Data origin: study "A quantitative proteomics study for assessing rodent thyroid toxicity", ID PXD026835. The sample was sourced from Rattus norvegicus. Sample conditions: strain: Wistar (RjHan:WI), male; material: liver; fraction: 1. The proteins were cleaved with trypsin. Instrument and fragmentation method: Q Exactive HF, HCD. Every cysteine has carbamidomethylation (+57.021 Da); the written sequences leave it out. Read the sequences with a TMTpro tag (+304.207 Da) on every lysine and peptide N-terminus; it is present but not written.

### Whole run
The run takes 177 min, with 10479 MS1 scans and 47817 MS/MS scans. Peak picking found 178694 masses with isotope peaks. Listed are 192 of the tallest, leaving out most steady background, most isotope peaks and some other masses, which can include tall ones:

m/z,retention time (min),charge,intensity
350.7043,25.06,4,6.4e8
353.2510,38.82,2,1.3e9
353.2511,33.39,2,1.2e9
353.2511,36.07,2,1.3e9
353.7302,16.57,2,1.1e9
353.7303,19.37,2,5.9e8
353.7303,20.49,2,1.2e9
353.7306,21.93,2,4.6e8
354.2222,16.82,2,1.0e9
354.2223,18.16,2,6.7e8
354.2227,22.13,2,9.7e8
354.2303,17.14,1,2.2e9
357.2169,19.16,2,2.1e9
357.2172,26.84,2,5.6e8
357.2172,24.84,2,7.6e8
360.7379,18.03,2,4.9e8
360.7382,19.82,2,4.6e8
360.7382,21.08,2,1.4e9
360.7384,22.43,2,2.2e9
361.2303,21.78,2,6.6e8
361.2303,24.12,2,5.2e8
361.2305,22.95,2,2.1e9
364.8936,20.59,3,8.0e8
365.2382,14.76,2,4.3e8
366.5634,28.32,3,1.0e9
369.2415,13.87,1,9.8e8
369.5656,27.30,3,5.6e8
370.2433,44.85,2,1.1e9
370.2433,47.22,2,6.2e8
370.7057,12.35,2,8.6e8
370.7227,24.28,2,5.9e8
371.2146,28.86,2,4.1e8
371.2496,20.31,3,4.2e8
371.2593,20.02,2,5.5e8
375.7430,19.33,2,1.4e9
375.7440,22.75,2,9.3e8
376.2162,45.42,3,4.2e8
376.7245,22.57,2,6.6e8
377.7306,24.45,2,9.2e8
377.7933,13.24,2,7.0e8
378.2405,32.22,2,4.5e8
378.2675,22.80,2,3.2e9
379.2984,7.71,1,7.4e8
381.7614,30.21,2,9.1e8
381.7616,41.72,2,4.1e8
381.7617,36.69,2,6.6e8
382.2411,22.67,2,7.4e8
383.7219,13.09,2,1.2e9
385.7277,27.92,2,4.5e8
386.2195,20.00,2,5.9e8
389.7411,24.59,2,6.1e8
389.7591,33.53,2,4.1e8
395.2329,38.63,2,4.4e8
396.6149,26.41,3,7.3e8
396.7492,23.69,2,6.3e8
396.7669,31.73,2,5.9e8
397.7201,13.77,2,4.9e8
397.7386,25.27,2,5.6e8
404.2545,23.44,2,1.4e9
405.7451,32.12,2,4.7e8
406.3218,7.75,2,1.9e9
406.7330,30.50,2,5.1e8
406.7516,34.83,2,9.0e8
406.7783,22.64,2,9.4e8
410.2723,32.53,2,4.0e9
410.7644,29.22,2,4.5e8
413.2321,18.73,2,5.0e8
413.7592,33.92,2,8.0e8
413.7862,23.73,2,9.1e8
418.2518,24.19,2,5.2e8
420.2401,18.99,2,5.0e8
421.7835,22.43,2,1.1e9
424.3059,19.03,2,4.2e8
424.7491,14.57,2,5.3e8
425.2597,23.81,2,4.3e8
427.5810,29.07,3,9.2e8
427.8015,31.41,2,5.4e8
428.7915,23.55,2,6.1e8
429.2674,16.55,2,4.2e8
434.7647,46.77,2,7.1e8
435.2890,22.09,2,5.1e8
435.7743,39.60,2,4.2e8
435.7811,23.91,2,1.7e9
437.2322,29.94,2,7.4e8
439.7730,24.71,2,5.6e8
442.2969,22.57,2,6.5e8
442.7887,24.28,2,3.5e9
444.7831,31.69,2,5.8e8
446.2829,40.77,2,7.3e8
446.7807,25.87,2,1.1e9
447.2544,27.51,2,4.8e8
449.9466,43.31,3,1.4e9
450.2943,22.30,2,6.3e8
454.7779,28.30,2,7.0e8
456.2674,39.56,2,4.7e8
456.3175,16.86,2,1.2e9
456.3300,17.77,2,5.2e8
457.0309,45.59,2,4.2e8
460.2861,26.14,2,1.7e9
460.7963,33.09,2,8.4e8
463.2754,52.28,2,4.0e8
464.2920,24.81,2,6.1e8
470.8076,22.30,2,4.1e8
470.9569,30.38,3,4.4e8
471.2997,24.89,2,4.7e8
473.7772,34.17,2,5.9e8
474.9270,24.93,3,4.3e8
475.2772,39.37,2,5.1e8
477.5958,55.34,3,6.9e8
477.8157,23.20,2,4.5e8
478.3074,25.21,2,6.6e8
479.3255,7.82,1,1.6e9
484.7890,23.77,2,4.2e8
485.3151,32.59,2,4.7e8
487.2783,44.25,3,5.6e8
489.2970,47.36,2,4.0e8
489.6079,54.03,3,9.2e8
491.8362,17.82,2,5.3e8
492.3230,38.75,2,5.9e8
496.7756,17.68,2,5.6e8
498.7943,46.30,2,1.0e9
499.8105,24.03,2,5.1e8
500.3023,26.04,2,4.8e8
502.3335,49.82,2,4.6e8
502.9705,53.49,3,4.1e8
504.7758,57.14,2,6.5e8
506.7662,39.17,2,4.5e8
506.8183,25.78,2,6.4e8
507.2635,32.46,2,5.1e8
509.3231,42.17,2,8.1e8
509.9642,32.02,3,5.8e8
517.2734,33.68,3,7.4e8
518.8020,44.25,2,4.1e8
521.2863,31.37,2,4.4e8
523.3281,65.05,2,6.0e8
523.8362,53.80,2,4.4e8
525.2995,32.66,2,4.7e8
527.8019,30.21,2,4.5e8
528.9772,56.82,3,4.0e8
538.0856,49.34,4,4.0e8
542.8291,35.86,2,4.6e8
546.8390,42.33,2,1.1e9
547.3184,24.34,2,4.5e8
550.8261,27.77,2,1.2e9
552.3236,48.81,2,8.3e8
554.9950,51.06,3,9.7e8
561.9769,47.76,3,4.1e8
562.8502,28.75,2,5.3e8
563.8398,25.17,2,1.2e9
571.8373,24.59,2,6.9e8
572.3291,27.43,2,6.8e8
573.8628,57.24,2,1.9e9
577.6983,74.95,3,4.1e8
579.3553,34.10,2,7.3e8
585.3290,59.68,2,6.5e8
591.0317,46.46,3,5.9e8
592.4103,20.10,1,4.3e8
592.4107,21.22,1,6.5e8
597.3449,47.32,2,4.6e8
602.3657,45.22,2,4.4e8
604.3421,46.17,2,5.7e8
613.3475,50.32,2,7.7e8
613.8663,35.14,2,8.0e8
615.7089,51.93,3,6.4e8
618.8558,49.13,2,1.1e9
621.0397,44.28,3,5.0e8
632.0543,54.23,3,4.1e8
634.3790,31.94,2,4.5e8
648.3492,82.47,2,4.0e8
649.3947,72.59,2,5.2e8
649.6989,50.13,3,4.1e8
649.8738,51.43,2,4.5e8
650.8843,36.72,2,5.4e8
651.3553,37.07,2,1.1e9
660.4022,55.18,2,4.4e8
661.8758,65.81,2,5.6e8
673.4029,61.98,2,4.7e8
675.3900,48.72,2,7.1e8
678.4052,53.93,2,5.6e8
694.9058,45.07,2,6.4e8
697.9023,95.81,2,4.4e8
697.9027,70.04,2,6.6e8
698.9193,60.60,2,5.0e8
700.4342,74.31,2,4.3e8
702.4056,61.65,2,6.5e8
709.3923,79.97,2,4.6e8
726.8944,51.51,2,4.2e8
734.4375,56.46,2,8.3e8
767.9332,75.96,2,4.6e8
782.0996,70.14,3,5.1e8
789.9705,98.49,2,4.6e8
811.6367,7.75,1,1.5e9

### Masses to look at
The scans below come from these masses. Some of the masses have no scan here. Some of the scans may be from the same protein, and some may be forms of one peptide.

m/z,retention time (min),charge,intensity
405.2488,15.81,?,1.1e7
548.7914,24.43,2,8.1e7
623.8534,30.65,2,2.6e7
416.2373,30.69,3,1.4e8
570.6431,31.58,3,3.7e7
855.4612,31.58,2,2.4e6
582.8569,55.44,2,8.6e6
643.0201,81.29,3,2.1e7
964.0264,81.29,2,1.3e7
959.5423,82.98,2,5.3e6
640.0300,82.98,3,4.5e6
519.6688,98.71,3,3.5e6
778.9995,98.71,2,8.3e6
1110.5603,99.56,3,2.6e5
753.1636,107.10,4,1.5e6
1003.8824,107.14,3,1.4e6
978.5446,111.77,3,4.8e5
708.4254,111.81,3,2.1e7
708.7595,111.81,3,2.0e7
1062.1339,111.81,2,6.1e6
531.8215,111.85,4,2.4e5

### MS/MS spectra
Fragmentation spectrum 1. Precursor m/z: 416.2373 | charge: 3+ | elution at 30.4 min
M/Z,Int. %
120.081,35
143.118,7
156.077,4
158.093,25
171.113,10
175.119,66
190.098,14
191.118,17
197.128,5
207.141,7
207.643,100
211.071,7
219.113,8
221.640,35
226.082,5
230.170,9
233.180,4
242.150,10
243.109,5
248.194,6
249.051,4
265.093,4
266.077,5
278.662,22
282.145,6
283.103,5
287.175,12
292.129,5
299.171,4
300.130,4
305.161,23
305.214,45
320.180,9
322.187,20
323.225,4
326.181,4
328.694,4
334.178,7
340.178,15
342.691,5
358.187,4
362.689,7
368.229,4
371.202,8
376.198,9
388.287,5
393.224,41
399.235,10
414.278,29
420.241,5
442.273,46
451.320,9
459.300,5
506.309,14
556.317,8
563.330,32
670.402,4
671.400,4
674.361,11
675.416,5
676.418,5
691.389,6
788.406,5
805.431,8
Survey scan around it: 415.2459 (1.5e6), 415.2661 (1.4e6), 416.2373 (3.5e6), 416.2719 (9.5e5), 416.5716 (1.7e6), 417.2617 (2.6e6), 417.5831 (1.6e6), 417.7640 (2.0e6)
Peak annotations: 120.08 = Imm-F | 143.12 = internal-GL-28 | 158.09 = y1-17 | 171.11 = internal-GL | 175.12 = y1 | 191.12 = internal-AF-28 | 219.11 = internal-AF | 221.64 = b1^2 | 242.15 = internal-GLA | 243.11 = internal-NQ | 278.66 = b2^2 | 299.17 = internal-QGL | 300.13 = internal-NQG | 305.16 = y2-17 | 305.21 = cleaved tag | 322.19 = y2 | 334.18 = b3-17^2 | 342.69 = b3^2 | 362.69 = b4-17^2 | 371.20 = b4^2 | 376.20 = y3-17 | 393.22 = y3 | 414.28 = a1 | 442.27 = b1 | 506.31 = y4 | 556.32 = b2 | 563.33 = y5 | 674.36 = y6-17 | 691.39 = y6 | 788.41 = y7-17 | 805.43 = y7
Peptide: HNQGLAFR (prob. 99%)
Source protein: medium-chain acyl-CoA ligase (Acsm1, B5DFA3)

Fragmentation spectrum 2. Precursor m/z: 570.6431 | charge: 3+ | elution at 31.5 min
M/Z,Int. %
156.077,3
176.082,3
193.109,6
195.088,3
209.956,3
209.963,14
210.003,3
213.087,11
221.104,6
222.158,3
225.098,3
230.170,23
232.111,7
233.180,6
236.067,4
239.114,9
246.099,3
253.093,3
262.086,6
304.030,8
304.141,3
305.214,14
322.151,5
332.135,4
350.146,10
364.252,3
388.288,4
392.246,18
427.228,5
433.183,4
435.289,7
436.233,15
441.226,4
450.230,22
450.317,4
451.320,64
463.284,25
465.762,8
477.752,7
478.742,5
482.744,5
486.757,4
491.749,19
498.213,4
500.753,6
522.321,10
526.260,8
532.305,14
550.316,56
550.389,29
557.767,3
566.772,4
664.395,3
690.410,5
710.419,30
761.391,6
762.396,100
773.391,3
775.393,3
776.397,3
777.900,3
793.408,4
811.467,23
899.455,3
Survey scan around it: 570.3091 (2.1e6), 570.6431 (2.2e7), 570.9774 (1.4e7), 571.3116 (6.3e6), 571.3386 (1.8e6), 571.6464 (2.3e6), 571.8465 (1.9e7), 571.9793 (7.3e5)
Peak annotations: 213.09 = internal-PD | 221.10 = internal-HT-18 | 225.10 = internal-DH-28 | 239.11 = internal-HT | 253.09 = internal-DH | 262.09 = internal-TC | 305.21 = cleaved tag | 350.15 = internal-PDH | 364.25 = a1 | 392.25 = b1 | 435.29 = a2 | 441.23 = b6-18^2 | 450.23 = b6^2 | 451.32 = y1 | 463.28 = b2 | 465.76 = y5-18^2 | 491.75 = b7-18^2 | 498.21 = internal-HTCV | 500.75 = b7^2 | 522.32 = a3 | 532.31 = b3-18 | 550.32 = b3 | 550.39 = y2 | 710.42 = y3 | 762.40 = b5 | 811.47 = y4 | 899.46 = b6
Peptide: SASPDHTCVK (prob. 99%)
Source protein: medium-chain acyl-CoA ligase (Acsm1, B5DFA3)

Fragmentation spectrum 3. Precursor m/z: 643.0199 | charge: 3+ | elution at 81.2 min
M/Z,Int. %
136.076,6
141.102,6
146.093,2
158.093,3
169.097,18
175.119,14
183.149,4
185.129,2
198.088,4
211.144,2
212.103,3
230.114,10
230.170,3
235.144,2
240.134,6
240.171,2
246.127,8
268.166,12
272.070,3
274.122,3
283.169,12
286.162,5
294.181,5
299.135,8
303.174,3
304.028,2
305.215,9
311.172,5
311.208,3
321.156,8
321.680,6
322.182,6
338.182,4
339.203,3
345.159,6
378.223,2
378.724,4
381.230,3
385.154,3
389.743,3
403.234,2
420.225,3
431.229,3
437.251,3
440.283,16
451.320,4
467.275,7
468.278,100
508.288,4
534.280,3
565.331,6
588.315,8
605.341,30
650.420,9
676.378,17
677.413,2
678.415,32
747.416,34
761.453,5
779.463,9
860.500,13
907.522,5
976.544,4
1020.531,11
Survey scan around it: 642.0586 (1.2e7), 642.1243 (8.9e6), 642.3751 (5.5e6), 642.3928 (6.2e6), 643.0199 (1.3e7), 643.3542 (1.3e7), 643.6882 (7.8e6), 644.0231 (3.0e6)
Peak annotations: 136.08 = Imm-Y | 141.10 = internal-AP-28 | 158.09 = y1-17 | 169.10 = internal-AP | 175.12 = y1 | 183.15 = internal-PI-28 | 185.13 = internal-LA | 211.14 = internal-PI | 212.10 = internal-TQ-18 | 230.11 = internal-TQ | 240.13 = internal-AAP | 246.13 = internal-CL-28 | 268.17 = internal-PAV | 274.12 = internal-CL | 303.17 = y5^2 | 305.22 = cleaved tag | 311.17 = internal-AAPA | 321.16 = y2-17 | 338.18 = y2 | 339.20 = internal-APAV | 345.16 = internal-CLA | 420.23 = y3-17 | 431.23 = internal-PAVY | 437.25 = y3 | 440.28 = a1 | 468.28 = b1 | 508.29 = y4 | 565.33 = b2 | 588.32 = y5-17 | 605.34 = y5 | 650.42 = a3 | 676.38 = y6 | 678.42 = b3 | 747.42 = y7 | 761.45 = b4-18 | 779.46 = b4 | 860.50 = y8 | 907.52 = b5 | 1020.53 = y9
Peptide: YPITQCLAAPAVYR (prob. 99%)
Source protein: medium-chain acyl-CoA ligase (Acsm1, B5DFA3)

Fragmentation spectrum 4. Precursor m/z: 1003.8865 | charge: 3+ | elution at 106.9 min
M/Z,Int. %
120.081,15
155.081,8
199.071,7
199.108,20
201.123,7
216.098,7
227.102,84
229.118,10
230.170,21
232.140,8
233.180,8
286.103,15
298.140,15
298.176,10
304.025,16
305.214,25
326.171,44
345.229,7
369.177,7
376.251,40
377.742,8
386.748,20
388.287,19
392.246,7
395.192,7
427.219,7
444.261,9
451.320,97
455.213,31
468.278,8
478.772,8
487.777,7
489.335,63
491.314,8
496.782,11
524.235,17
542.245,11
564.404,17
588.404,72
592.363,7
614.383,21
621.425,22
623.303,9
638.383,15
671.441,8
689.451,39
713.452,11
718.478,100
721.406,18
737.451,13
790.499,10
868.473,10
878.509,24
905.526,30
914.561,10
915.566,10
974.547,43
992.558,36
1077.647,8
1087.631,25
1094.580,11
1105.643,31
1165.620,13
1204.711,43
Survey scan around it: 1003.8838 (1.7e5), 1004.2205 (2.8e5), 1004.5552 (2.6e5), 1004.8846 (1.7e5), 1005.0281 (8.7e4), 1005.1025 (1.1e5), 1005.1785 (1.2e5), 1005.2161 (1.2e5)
Peak annotations: 155.08 = internal-PG | 199.11 = internal-PE-28 | 201.12 = internal-VT | 227.10 = internal-PE | 229.12 = internal-EV | 305.21 = cleaved tag | 326.17 = internal-VPE | 376.25 = b1 | 451.32 = y1 | 455.21 = internal-PEVE | 489.34 = b2 | 542.25 = internal-PEVES | 564.40 = y2 | 588.40 = b3 | 621.43 = y3 | 671.44 = b4-18 | 689.45 = b4 | 718.48 = y4 | 790.50 = b5 | 878.51 = y5 | 905.53 = b6 | 974.55 = b7-18 | 992.56 = b7 | 1077.65 = a8 | 1087.63 = b8-18 | 1094.58 = y7 | 1105.64 = b8 | 1165.62 = y8 | 1204.71 = b9
Peptide: AIVTTDSLVPEVESVASECPGLK (prob. 99%)
Source protein: medium-chain acyl-CoA ligase (Acsm1, B5DFA3)

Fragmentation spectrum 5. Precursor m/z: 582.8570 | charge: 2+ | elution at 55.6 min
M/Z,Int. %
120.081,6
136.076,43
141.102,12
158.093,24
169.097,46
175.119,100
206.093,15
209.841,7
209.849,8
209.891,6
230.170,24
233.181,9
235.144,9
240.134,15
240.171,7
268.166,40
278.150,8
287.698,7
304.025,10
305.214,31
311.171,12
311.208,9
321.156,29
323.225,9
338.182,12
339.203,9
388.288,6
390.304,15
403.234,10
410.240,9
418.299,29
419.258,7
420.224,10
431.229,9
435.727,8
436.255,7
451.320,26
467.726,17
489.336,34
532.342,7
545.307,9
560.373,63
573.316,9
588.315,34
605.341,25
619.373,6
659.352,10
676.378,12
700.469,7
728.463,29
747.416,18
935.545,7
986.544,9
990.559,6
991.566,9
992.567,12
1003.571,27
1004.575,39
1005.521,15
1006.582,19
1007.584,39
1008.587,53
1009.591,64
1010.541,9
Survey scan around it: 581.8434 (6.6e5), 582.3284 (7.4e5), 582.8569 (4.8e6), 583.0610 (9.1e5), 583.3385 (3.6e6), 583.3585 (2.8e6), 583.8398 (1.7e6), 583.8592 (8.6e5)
Relative to scan 3, this peptide measures about 762.34 Da lighter. Recurring here: that scan's y1, y2, y5, y6 and y7.
Peak annotations: 136.08 = Imm-Y | 158.09 = y1-17 | 175.12 = y1 | 240.13 = internal-AAP | 268.17 = internal-PAV | 305.21 = cleaved tag | 311.17 = internal-AAPA | 321.16 = y2-17 | 338.18 = y2 | 339.20 = internal-APAV | 390.30 = a1 | 418.30 = b1 | 420.22 = y3-17 | 431.23 = internal-PAVY | 489.34 = b2 | 560.37 = b3 | 588.32 = y5-17 | 605.34 = y5 | 659.35 = y6-17 | 676.38 = y6 | 700.47 = a5 | 728.46 = b5 | 747.42 = y7
Peptide: LAAPAVYR (prob. 99%)
Source protein: medium-chain acyl-CoA ligase (Acsm1, B5DFA3)

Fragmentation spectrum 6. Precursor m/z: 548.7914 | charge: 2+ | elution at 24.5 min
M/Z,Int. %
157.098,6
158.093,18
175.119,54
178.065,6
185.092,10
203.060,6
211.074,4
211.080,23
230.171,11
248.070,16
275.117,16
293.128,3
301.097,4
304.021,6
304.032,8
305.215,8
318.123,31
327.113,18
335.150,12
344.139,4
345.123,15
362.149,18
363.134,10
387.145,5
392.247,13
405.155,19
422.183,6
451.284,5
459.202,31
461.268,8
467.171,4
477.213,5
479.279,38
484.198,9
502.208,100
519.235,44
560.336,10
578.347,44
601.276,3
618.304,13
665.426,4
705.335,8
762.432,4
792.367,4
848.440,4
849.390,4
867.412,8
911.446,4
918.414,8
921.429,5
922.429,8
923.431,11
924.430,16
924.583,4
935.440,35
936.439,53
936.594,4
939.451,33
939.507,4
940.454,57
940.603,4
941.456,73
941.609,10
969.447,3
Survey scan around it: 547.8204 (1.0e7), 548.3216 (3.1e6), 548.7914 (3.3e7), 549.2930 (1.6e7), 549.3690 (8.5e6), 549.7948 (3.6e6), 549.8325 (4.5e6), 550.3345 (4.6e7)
Peak annotations: 157.10 = internal-PS-28 | 158.09 = y1-17 | 175.12 = y1 | 185.09 = internal-PS | 248.07 = internal-SC | 305.22 = cleaved tag | 318.12 = y2-17 | 327.11 = internal-PSC-18 | 335.15 = y2 | 345.12 = internal-PSC | 392.25 = b1 | 405.16 = y3-17 | 422.18 = y3 | 451.28 = a2 | 461.27 = b2-18 | 479.28 = b2 | 502.21 = y4-17 | 519.24 = y4 | 560.34 = b3-18 | 578.35 = b3 | 601.28 = y5-17 | 618.30 = y5 | 705.34 = y6 | 762.43 = b5
Peptide: SSVPSCR (prob. 99%)
Source protein: medium-chain acyl-CoA ligase (Acsm1, B5DFA3)

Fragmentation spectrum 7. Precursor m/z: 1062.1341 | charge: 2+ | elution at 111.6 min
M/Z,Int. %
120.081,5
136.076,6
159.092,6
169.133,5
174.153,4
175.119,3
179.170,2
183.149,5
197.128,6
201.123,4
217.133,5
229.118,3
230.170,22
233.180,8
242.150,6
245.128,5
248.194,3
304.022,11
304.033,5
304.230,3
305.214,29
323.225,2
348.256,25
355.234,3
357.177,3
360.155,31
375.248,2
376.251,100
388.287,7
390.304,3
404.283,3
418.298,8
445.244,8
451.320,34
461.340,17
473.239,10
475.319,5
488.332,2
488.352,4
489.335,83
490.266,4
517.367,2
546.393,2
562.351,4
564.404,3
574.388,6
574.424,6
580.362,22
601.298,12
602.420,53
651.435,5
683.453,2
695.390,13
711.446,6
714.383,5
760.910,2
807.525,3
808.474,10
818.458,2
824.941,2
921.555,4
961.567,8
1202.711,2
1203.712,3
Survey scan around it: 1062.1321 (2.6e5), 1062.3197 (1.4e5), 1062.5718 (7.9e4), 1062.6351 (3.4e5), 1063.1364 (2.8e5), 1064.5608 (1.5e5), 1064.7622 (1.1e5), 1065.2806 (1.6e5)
Peak annotations: 120.08 = Imm-F | 201.12 = internal-DI-28 | 217.13 = internal-PF-28 | 229.12 = internal-DI | 242.15 = internal-IQ | 245.13 = internal-PF | 305.21 = cleaved tag | 348.26 = a1 | 355.23 = internal-IQI | 357.18 = internal-DIQ | 360.16 = internal-PFD | 376.25 = b1 | 451.32 = y1 | 461.34 = a2 | 473.24 = internal-LPFD | 489.34 = b2 | 562.35 = y2-18 | 574.42 = a3 | 580.36 = y2 | 601.30 = internal-PFDIQ | 602.42 = b3 | 695.39 = y3 | 714.38 = internal-PFDIQI | 808.47 = y4 | 921.56 = y5 | 961.57 = b6 | 1202.71 = b8 | 1203.71 = b8+i
Peptide: AILPFDIQIIDEK (prob. 99%)
Source protein: medium-chain acyl-CoA ligase (Acsm1, B5DFA3)

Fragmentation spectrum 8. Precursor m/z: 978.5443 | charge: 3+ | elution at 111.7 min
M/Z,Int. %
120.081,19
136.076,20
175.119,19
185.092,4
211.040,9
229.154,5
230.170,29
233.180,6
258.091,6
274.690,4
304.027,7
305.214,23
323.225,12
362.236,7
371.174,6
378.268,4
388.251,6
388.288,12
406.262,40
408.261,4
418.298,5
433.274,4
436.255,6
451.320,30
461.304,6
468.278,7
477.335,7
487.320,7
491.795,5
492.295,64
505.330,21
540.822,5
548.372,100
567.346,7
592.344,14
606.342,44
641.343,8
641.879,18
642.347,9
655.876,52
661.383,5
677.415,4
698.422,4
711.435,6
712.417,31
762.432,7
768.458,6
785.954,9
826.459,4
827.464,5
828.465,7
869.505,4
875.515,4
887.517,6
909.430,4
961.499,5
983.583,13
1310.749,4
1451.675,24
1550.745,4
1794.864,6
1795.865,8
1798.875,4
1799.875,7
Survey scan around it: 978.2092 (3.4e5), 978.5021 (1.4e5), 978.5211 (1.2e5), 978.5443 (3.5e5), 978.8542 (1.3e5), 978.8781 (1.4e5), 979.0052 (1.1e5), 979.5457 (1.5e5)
Peak annotations: 120.08 = Imm-F | 136.08 = Imm-Y | 274.69 = y2^2 | 305.21 = cleaved tag | 408.26 = a1 | 436.26 = b1 | 451.32 = y1 | 492.30 = b3^2 | 540.82 = b4^2 | 548.37 = y2 | 606.34 = b5^2 | 655.88 = b6^2 | 711.44 = y3 | 712.42 = b7^2 | 768.46 = y4 | 785.95 = b8^2 | 869.51 = y5 | 983.58 = b3 | 1310.75 = b6
Peptide: MKDPMVIFFTSGTTGYPK at M+1 (prob. 99%)
Source protein: medium-chain acyl-CoA ligase (Acsm1, B5DFA3)

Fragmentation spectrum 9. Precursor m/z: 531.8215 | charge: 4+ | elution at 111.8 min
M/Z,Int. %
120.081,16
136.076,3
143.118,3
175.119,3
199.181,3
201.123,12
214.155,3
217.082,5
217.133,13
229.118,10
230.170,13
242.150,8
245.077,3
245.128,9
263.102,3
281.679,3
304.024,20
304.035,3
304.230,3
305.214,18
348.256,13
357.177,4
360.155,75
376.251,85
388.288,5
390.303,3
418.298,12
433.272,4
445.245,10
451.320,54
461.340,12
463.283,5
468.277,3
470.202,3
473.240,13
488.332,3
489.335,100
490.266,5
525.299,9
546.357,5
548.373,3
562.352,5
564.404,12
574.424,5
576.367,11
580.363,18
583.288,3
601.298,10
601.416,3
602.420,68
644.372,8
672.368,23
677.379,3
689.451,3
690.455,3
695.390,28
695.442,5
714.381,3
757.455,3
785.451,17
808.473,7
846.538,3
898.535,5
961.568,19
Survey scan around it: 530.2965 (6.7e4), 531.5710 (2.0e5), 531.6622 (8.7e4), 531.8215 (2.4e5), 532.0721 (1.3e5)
Peak annotations: 120.08 = Imm-F | 201.12 = internal-DI-28 | 214.16 = internal-IQ-28 | 217.08 = internal-DE-28 | 217.13 = internal-PF-28 | 229.12 = internal-DI | 242.15 = internal-IQ | 245.08 = internal-DE | 245.13 = internal-PF | 263.10 = internal-FD | 281.68 = y2-18^2 | 305.21 = cleaved tag | 348.26 = a1 | 357.18 = internal-DIQ | 360.16 = internal-PFD | 376.25 = b1 | 451.32 = y1 | 461.34 = a2 | 473.24 = internal-LPFD | 489.34 = b2 | 562.35 = y2-18 | 574.42 = a3 | 580.36 = y2 | 601.30 = internal-PFDIQ | 602.42 = b3 | 677.38 = y3-18 | 695.39 = y3 | 714.38 = internal-PFDIQI | 808.47 = y4 | 846.54 = b5 | 961.57 = b6
Peptide: AILPFDIQIIDEK at M+1 (prob. 99%)
Source protein: medium-chain acyl-CoA ligase (Acsm1, B5DFA3)

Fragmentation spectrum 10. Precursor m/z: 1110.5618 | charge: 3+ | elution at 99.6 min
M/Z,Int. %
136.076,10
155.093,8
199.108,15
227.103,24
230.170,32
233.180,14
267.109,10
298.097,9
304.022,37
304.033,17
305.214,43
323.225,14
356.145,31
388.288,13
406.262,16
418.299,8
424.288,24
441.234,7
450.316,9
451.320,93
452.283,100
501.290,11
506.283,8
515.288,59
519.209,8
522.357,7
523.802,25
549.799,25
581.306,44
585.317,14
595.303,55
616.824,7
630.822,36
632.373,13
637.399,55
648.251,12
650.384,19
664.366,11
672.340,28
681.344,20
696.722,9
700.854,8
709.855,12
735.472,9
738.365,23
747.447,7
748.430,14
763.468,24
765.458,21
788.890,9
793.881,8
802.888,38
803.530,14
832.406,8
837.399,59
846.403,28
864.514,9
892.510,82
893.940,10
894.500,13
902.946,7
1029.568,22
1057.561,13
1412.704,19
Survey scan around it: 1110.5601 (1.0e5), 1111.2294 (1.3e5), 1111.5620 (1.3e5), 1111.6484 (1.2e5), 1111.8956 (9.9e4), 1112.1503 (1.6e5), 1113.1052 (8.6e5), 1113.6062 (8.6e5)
Peak annotations: 136.08 = Imm-Y | 199.11 = internal-PT | 227.10 = internal-PE | 267.11 = internal-EH | 298.10 = internal-HC | 305.21 = cleaved tag | 356.15 = internal-PEE | 424.29 = a1 | 441.23 = internal-PTLE | 451.32 = y1 | 452.28 = b1 | 506.28 = b6-18^2 | 515.29 = b6^2 | 519.21 = internal-PEEY | 595.30 = b7^2 | 630.82 = b8^2 | 632.37 = b3-18 | 637.40 = y2 | 648.25 = internal-PEEYE | 650.38 = b3 | 672.34 = b9-18^2 | 681.34 = b9^2 | 700.85 = b10-18^2 | 709.86 = b10^2 | 735.47 = a4 | 738.37 = b11^2 | 747.45 = y3-18 | 748.43 = y3-17 | 763.47 = b4 | 765.46 = y3 | 793.88 = b12-18^2 | 802.89 = b12^2 | 837.40 = b13-18^2 | 846.40 = b13^2 | 864.51 = a5 | 892.51 = b5 | 893.94 = b14-18^2 | 894.50 = y4 | 902.95 = b14^2 | 1029.57 = b6 | 1057.56 = y5 | 1412.70 = y8
Peptide: FPTLEHCATGGESLLPEEYEQWK (prob. 99%)
Source protein: medium-chain acyl-CoA ligase (Acsm1, B5DFA3)

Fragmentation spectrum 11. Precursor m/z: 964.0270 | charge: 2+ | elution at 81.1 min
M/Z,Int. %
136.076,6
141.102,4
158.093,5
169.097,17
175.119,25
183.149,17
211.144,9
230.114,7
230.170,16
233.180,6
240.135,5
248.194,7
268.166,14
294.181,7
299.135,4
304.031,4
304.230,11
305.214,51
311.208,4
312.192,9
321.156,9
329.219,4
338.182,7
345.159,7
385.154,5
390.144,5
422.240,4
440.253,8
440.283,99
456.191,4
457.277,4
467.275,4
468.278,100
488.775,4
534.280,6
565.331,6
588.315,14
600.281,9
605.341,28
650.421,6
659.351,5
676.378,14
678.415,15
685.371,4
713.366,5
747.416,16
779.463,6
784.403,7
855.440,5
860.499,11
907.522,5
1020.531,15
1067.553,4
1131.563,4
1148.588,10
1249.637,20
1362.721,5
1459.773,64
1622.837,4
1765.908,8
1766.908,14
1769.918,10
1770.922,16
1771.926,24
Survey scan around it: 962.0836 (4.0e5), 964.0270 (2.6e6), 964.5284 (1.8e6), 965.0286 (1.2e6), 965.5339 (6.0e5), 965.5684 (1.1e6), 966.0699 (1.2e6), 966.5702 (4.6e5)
Same neutral mass as scan 3, in a different charge state and at about the same time. The peaks in common include that scan's b5, y1, y2, y5, y6, y7, y8 and y9.
Peak annotations: 136.08 = Imm-Y | 141.10 = internal-AP-28 | 158.09 = y1-17 | 169.10 = internal-AP | 175.12 = y1 | 183.15 = internal-PI-28 | 211.14 = internal-PI | 230.11 = internal-TQ | 240.14 = internal-AAP | 268.17 = internal-PAV | 294.18 = internal-PIT-18 | 305.21 = cleaved tag | 312.19 = internal-PIT | 321.16 = y2-17 | 338.18 = y2 | 345.16 = internal-CLA | 390.14 = internal-TQC | 422.24 = y8-17^2 | 440.25 = internal-PITQ | 440.28 = a1 | 468.28 = b1 | 565.33 = b2 | 588.32 = y5-17 | 600.28 = internal-PITQC | 605.34 = y5 | 650.42 = a3 | 659.35 = y6-17 | 676.38 = y6 | 678.42 = b3 | 713.37 = internal-PITQCL | 747.42 = y7 | 779.46 = b4 | 860.50 = y8 | 907.52 = b5 | 1020.53 = y9 | 1067.55 = b6 | 1131.56 = y10-17 | 1148.59 = y10 | 1249.64 = y11 | 1362.72 = y12 | 1459.77 = y13
Peptide: YPITQCLAAPAVYR (prob. 99%)
Source protein: medium-chain acyl-CoA ligase (Acsm1, B5DFA3)

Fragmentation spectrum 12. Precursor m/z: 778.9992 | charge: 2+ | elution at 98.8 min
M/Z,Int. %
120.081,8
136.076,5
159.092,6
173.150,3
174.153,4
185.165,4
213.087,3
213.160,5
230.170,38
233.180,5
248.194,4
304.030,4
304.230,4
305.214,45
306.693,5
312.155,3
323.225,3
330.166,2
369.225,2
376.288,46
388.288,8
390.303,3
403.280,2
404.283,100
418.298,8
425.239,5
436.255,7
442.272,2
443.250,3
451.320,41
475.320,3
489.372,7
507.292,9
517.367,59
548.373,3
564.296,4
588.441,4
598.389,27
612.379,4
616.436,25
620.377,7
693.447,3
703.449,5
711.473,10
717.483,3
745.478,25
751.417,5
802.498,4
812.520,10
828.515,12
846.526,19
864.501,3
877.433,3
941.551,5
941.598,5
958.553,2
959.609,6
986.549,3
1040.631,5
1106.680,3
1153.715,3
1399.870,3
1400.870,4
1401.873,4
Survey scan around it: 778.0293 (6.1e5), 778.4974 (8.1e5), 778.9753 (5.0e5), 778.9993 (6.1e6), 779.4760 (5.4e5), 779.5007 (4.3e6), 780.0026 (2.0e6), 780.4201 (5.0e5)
Peak annotations: 120.08 = Imm-F | 185.17 = internal-IV-28 | 213.16 = internal-IV | 305.21 = cleaved tag | 312.16 = internal-VET-18 | 330.17 = internal-VET | 376.29 = a1 | 404.28 = b1 | 443.25 = internal-IVET | 451.32 = y1 | 489.37 = a2 | 517.37 = b2 | 588.44 = a3 | 598.39 = y2 | 616.44 = b3 | 711.47 = y3 | 717.48 = a4 | 745.48 = b4 | 812.52 = y4 | 828.52 = b5-18 | 846.53 = b5 | 941.60 = b6-18 | 959.61 = b6 | 1040.63 = y6 | 1106.68 = b7 | 1153.72 = y7
Peptide: VIVETLFK (prob. 99%)
Source protein: medium-chain acyl-CoA ligase (Acsm1, B5DFA3)

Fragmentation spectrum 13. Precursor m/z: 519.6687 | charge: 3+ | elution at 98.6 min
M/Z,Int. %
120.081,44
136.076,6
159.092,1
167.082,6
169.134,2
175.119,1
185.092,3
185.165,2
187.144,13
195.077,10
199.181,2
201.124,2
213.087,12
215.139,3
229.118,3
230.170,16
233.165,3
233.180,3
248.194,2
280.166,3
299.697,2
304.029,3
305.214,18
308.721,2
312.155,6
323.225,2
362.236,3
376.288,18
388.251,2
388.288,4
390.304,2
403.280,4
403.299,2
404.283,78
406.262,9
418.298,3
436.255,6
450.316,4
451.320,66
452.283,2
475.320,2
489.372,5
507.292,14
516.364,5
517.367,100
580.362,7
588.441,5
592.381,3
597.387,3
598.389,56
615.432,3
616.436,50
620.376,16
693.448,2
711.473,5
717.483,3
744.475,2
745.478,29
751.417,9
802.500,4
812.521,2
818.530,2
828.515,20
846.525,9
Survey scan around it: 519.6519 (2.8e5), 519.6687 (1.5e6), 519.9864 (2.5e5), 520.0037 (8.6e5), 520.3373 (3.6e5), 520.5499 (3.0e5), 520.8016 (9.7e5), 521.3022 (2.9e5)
Same neutral mass as scan 12, in a different charge state and at about the same time. Recurring here: scan 12's b2, b3, b4, b5, y1, y2, y3 and y4.
Peak annotations: 120.08 = Imm-F | 187.14 = internal-TL-28 | 201.12 = internal-VE-28 | 215.14 = internal-TL | 229.12 = internal-VE | 299.70 = y2^2 | 305.21 = cleaved tag | 376.29 = a1 | 404.28 = b1 | 451.32 = y1 | 489.37 = a2 | 517.37 = b2 | 588.44 = a3 | 598.39 = y2 | 616.44 = b3 | 711.47 = y3 | 717.48 = a4 | 745.48 = b4 | 812.52 = y4 | 818.53 = a5 | 828.52 = b5-18 | 846.53 = b5
Peptide: VIVETLFK (prob. 99%)
Source protein: medium-chain acyl-CoA ligase (Acsm1, B5DFA3)

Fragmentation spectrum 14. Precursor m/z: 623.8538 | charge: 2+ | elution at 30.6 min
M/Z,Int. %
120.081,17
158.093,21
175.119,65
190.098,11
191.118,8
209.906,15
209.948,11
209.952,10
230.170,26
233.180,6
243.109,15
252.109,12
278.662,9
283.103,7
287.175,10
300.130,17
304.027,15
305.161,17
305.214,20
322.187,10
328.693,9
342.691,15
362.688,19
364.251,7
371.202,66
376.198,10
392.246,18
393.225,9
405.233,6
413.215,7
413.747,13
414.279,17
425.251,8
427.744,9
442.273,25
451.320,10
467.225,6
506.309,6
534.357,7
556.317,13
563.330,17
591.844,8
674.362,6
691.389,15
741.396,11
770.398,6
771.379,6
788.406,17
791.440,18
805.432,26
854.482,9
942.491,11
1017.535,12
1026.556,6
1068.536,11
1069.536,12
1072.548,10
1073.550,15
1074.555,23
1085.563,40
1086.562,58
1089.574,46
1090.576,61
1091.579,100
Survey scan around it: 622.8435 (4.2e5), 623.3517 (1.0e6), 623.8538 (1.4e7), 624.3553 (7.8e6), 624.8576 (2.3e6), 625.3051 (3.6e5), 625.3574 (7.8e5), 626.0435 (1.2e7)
Same neutral mass as scan 1, at another charge and at about the same time. Recurring here: that scan's b4^2, y1, y2, y3, y4, y5, y6 and y7.
Peak annotations: 120.08 = Imm-F | 158.09 = y1-17 | 175.12 = y1 | 300.13 = internal-NQG | 305.16 = y2-17 | 305.21 = cleaved tag | 322.19 = y2 | 362.69 = b4-17^2 | 371.20 = b4^2 | 376.20 = y3-17 | 393.23 = y3 | 413.22 = internal-NQGL | 414.28 = a1 | 427.74 = b5^2 | 442.27 = b1 | 506.31 = y4 | 556.32 = b2 | 563.33 = y5 | 674.36 = y6-17 | 691.39 = y6 | 741.40 = b4 | 788.41 = y7-17 | 805.43 = y7 | 854.48 = b5
Peptide: HNQGLAFR (prob. 99%)
Source protein: medium-chain acyl-CoA ligase (Acsm1, B5DFA3)

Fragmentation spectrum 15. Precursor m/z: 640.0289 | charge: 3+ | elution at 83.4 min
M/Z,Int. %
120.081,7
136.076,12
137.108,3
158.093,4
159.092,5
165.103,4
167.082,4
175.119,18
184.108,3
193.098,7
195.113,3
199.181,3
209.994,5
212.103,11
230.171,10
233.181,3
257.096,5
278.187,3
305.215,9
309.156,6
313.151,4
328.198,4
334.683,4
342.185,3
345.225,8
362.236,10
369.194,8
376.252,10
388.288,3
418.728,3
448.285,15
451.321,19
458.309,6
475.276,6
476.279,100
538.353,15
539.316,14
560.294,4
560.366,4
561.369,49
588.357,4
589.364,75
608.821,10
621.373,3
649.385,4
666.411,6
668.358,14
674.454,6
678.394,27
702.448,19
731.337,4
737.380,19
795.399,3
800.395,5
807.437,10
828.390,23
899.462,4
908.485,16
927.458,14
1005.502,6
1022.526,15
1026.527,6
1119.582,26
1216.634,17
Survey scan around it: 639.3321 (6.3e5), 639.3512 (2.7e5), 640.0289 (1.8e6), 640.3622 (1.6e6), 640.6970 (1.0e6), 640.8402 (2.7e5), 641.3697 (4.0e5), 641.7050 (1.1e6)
Peak annotations: 136.08 = Imm-Y | 158.09 = y1-17 | 175.12 = y1 | 184.11 = internal-PN-28 | 195.11 = internal-PP | 212.10 = internal-PN | 305.22 = cleaved tag | 309.16 = internal-PPN | 313.15 = internal-PNT | 328.20 = y3-17 | 345.23 = y3 | 362.24 = b1 | 448.29 = a2 | 458.31 = y4 | 476.28 = b2 | 560.29 = y10^2 | 561.37 = a3 | 589.36 = b3 | 608.82 = y11^2 | 621.37 = y5 | 674.45 = a4 | 678.39 = y6 | 702.45 = b4 | 807.44 = y7 | 908.49 = y8 | 1005.50 = y9-17 | 1022.53 = y9 | 1119.58 = y10 | 1216.63 = y11
Peptide: GNILPPNTEGYIGIR (prob. 99%)
Source protein: medium-chain acyl-CoA ligase (Acsm1, B5DFA3)

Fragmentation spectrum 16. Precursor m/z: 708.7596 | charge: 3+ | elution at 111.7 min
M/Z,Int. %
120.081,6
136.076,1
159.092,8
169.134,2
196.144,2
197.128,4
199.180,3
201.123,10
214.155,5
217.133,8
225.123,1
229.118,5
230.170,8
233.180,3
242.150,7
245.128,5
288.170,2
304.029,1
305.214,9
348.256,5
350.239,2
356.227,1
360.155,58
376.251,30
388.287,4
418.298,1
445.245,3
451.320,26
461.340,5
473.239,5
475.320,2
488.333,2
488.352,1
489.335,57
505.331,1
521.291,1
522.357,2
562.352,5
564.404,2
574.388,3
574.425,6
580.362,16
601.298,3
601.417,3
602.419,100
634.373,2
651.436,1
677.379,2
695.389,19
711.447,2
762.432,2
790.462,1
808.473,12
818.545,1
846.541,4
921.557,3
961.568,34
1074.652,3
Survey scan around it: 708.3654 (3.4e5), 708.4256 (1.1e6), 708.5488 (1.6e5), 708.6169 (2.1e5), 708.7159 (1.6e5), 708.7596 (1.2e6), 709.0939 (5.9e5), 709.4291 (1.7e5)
Peak annotations: 120.08 = Imm-F | 201.12 = internal-DI-28 | 214.16 = internal-IQ-28 | 217.13 = internal-PF-28 | 229.12 = internal-DI | 242.15 = internal-IQ | 245.13 = internal-PF | 305.21 = cleaved tag | 348.26 = a1 | 360.16 = internal-PFD | 376.25 = b1 | 451.32 = y1 | 461.34 = a2 | 473.24 = internal-LPFD | 489.34 = b2 | 562.35 = y2-18 | 574.43 = a3 | 580.36 = y2 | 601.30 = internal-PFDIQ | 602.42 = b3 | 677.38 = y3-18 | 695.39 = y3 | 790.46 = y4-18 | 808.47 = y4 | 818.55 = a5 | 846.54 = b5 | 921.56 = y5 | 961.57 = b6 | 1074.65 = b7
Peptide: AILPFDIQIIDEK at M+1 (prob. 99%)
Source protein: medium-chain acyl-CoA ligase (Acsm1, B5DFA3)

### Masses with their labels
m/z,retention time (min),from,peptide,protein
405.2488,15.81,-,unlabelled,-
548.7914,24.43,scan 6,SSVPSCR,Acsm1
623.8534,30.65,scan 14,HNQGLAFR,Acsm1
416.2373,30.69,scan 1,HNQGLAFR,Acsm1
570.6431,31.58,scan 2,SASPDHTCVK,Acsm1
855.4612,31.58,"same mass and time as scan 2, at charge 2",SASPDHTCVK,Acsm1
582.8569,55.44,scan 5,LAAPAVYR,Acsm1
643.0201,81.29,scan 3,YPITQCLAAPAVYR,Acsm1
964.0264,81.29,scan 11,YPITQCLAAPAVYR,Acsm1
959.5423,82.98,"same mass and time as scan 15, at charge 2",GNILPPNTEGYIGIR,Acsm1
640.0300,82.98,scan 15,GNILPPNTEGYIGIR,Acsm1
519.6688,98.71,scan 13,VIVETLFK,Acsm1
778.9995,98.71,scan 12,VIVETLFK,Acsm1
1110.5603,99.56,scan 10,FPTLEHCATGGESLLPEEYEQWK,Acsm1
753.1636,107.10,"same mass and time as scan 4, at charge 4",AIVTTDSLVPEVESVASECPGLK,Acsm1
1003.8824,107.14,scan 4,AIVTTDSLVPEVESVASECPGLK,Acsm1
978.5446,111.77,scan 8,MKDPMVIFFTSGTTGYPK at M+1,Acsm1
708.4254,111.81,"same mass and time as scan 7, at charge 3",AILPFDIQIIDEK,Acsm1
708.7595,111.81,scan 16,AILPFDIQIIDEK at M+1,Acsm1
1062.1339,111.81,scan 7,AILPFDIQIIDEK,Acsm1
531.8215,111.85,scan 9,AILPFDIQIIDEK at M+1,Acsm1

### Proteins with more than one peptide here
- Scans 1, 2, 3, 4, 5, 6, 7, 8, 9, 10, 11, 12, 13, 14, 15 and 16: 11 peptides of medium-chain acyl-CoA ligase (Acsm1, B5DFA3). These scans cover residues 161-183, 205-214, 217-234, 238-252, 301-322, 334-356 and 392-419 of its 577 residues.